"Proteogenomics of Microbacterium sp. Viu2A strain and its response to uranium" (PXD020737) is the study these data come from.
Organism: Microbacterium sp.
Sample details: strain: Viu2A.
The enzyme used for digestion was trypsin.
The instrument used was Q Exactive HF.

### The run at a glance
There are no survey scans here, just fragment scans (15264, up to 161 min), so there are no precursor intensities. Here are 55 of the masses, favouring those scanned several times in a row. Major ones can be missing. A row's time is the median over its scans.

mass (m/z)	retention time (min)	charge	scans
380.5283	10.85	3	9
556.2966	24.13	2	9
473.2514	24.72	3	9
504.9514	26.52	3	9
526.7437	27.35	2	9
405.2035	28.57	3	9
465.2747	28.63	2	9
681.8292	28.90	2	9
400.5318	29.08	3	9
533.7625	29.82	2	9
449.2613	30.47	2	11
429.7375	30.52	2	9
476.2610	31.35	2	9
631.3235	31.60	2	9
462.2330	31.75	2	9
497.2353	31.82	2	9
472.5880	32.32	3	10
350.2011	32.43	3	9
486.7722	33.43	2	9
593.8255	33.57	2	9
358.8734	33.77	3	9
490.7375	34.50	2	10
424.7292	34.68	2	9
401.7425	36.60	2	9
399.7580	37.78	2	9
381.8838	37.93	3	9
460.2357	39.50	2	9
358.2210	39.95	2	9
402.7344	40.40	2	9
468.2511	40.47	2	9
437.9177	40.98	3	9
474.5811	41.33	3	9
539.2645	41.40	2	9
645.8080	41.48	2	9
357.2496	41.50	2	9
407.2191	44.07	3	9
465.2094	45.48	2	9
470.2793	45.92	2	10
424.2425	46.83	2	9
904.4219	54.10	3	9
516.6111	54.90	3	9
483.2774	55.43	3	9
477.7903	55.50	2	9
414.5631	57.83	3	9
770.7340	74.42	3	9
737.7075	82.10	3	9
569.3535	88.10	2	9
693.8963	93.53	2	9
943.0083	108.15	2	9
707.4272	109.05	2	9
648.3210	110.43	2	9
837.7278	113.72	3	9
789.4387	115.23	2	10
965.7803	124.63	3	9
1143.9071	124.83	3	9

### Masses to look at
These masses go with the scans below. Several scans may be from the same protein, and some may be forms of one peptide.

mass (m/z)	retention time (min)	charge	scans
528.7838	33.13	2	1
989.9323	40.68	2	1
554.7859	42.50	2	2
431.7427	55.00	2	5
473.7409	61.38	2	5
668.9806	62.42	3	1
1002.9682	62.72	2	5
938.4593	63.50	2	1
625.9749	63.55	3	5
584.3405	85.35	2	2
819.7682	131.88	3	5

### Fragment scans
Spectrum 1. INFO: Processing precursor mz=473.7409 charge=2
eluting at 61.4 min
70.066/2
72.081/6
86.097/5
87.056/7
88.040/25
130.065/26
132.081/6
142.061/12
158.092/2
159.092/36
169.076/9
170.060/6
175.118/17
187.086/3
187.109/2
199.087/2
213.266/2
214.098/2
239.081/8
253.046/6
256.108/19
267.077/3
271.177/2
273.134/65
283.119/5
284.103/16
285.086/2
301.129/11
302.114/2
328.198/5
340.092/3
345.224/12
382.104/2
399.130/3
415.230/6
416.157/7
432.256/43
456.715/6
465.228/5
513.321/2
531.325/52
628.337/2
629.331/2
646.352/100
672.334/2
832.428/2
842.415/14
Sequences that fit:
- NWDVSGLR [0.99]
Assignments: 175.12: y1, 345.22: y3, 432.26: y4, 531.33: y5, 646.35: y6, 832.43: y7, 301.13: b2, 416.16: b3, 158.09: y1-NH3, 271.18: y2-NH3, 328.20: y3-NH3, 415.23: y4-NH3, 628.34: y6-H2O, 629.33: y6-NH3, 283.12: b2-H2O, 284.10: b2-NH3, 399.13: b3-NH3, 87.06: a1, 273.13: a2, 465.23: p-NH3++, 187.11: int VS, 302.11: int WD, 72.08: imm V, 86.10: imm L/I, 88.04: imm D, 159.09: imm W

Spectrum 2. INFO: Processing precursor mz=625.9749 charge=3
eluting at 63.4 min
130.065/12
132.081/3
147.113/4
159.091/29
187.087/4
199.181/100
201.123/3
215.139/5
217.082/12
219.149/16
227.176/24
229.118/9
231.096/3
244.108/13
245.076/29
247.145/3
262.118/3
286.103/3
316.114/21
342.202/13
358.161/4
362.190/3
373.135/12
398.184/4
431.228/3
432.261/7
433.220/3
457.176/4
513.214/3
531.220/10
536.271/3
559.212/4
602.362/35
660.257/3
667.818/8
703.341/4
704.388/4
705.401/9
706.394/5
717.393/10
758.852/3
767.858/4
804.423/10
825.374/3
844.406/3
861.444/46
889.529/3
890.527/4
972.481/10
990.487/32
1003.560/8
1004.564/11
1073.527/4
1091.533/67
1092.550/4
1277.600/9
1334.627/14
Sequences that fit:
- LLDEAGWTEGSDGIREK [0.99]
Assignments: 147.11: y1, 432.26: y3, 602.36: y5, 717.39: y6, 804.42: y7, 861.44: y8, 431.23: y8++, 990.49: y9, 1091.53: y10, 1277.60: y11, 1334.63: y12, 667.82: y12++, 703.34: y13++, 767.86: y14++, 825.37: y15++, 227.18: b2, 342.20: b3, 972.48: y9-H2O, 1073.53: y10-H2O, 758.85: y14-H2O++, 199.18: a2, 201.12: int LD-CO, 217.08: int DE-CO, 229.12: int LD, 231.10: int TE, 244.11: int GW, 245.08: int DE, 316.11: int DEA, 358.16: int LDE, 373.14: int DEAG, 159.09: imm W

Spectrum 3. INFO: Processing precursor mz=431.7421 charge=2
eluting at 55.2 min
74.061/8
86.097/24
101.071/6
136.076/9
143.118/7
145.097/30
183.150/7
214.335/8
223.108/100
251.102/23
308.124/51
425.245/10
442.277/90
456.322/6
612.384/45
Sequences that fit:
- SYGIPIGR [0.90]
Assignments: 442.28: y4, 612.38: y6, 251.10: b2, 308.12: b3, 425.25: y4-NH3, 223.11: a2, 86.10: imm L/I, 136.08: imm Y

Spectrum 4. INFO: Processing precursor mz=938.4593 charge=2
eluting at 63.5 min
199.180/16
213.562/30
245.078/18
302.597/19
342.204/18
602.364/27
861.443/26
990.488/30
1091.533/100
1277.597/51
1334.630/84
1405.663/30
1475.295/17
The same neutral mass as scan 2, at another charge and at about the same time. Recurring here: that scan's b3, y5, y8, y9, y10, y11 and y12.
Sequences that fit:
- LLDEAGWTEGSDGIREK [0.99]
Assignments: 602.36: y5, 861.44: y8, 990.49: y9, 1091.53: y10, 1277.60: y11, 1334.63: y12, 1405.66: y13, 342.20: b3, 199.18: a2, 245.08: int DE

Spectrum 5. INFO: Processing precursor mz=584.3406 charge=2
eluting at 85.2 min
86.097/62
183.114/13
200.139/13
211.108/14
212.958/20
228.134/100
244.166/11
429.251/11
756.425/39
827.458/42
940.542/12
Sequences that fit:
- LNIADVLANPK [0.99]
Assignments: 244.17: y2, 429.25: y4, 756.43: y7, 827.46: y8, 940.54: y9, 228.13: b2, 211.11: b2-NH3, 200.14: a2, 86.10: imm L/I

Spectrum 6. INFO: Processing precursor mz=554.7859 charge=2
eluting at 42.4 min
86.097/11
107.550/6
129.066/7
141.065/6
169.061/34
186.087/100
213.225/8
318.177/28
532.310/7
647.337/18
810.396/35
Sequences that fit:
- GQIYDTINGK [0.99]
Assignments: 318.18: y3, 532.31: y5, 647.34: y6, 810.40: y7, 186.09: b2, 169.06: b2-NH3, 86.10: imm L/I

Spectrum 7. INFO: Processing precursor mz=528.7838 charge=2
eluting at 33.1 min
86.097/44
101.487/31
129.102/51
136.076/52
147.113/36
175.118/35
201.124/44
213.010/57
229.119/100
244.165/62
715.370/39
Sequences that fit:
- VEITGPTDPK [0.90]
Assignments: 147.11: y1, 244.17: y2, 715.37: y7, 229.12: b2, 129.10: y1-H2O, 201.12: a2, 86.10: imm L/I

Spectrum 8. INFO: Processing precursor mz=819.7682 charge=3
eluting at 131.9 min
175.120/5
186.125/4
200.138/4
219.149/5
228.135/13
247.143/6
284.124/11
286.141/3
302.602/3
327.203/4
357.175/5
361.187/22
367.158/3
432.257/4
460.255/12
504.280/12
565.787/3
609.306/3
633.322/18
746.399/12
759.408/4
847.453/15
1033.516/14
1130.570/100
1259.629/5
Sequences that fit:
- VFNVIGEVLNLEPGETIEVTER [0.99]
Assignments: 175.12: y1, 504.28: y4, 633.32: y5, 746.40: y6, 847.45: y7, 1033.52: y9, 1130.57: y10, 565.79: y10++, 1259.63: y11, 247.14: b2, 361.19: b3, 460.26: b4, 759.41: b7, 219.15: a2, 200.14: int LN-CO, 228.14: int LN, 284.12: int EPG, 286.14: int GEV, 327.20: int NVI, 357.18: int NLE

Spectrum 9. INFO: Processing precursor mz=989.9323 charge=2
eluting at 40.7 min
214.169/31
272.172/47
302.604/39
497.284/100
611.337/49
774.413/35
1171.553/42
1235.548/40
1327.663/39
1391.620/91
Sequences that fit:
- GDSGEAAGVEM(ox)ANYNPQPR [0.90]
Assignments: 272.17: y2, 497.28: y4, 1235.55: y10, 1171.55: y10-CH4SO

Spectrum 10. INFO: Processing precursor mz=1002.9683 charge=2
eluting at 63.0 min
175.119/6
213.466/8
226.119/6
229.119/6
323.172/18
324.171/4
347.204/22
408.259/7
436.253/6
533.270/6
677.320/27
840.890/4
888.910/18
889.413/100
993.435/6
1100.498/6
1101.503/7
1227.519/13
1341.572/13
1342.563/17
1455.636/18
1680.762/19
Sequences that fit:
- EVPPQLNSFNSDGSADTAR [0.90]
Assignments: 175.12: y1, 347.20: y3, 533.27: y5, 677.32: y7, 993.44: y10, 1227.52: y12, 1341.57: y13, 888.91: y17++, 229.12: b2, 1455.64: b14-NH3, 323.17: int PPQ, 436.25: int PPQL

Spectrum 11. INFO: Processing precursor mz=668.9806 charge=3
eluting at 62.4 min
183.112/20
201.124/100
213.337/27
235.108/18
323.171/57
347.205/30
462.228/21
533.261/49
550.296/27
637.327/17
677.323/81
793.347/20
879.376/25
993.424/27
The same neutral mass as scan 10, at another charge. The peaks in common include scan 10's y3, y5, y7 and y10.
Sequences that fit:
- EVPPQLNSFNSDGSADTAR [0.90]
Assignments: 347.21: y3, 462.23: y4, 533.26: y5, 677.32: y7, 879.38: y9, 993.42: y10, 201.12: a2, 235.11: int SF, 323.17: int PPQ, 550.30: int PPQLN, 637.33: int PPQLNS

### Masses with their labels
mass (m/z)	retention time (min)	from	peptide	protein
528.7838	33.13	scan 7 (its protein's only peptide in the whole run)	VEITGPTDPK	aceB (rests on one peptide)
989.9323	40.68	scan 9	GDSGEAAGVEM(ox)ANYNPQPR	ABC transporter family substrate-binding protein (A0AAD4A024)
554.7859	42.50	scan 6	GQIYDTINGK	Extracellular solute-binding protein (A0ACD4B4I1)
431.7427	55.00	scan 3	SYGIPIGR	Extracellular solute-binding protein (A0ACD4B4I1)
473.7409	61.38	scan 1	NWDVSGLR	ABC transporter family substrate-binding protein (A0AAD4A024)
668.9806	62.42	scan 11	EVPPQLNSFNSDGSADTAR	ABC transporter family substrate-binding protein (A0AAD4A024)
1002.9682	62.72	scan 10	EVPPQLNSFNSDGSADTAR	ABC transporter family substrate-binding protein (A0AAD4A024)
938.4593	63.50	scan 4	LLDEAGWTEGSDGIREK	ABC transporter family substrate-binding protein (A0AAD4A024)
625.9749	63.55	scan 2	LLDEAGWTEGSDGIREK	ABC transporter family substrate-binding protein (A0AAD4A024)
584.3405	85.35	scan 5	LNIADVLANPK	ParA family protein (A0ACD4BA50)
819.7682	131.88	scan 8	VFNVIGEVLNLEPGETIEVTER	atpD

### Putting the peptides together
- Scans 1, 2, 4, 9, 10 and 11: 4 peptides of ABC transporter family substrate-binding protein (F6W70_09620, A0AAD4A024, Microbacterium maritypicum). These scans cover residues 34-52, 67-85, 384-400 and 454-461 of its 569 residues.
- Scans 3 and 6: 2 peptides of Extracellular solute-binding protein (NMQ05_15380, A0ACD4B4I1, Microbacterium maritypicum). These scans cover residues 141-158 of its 394 residues.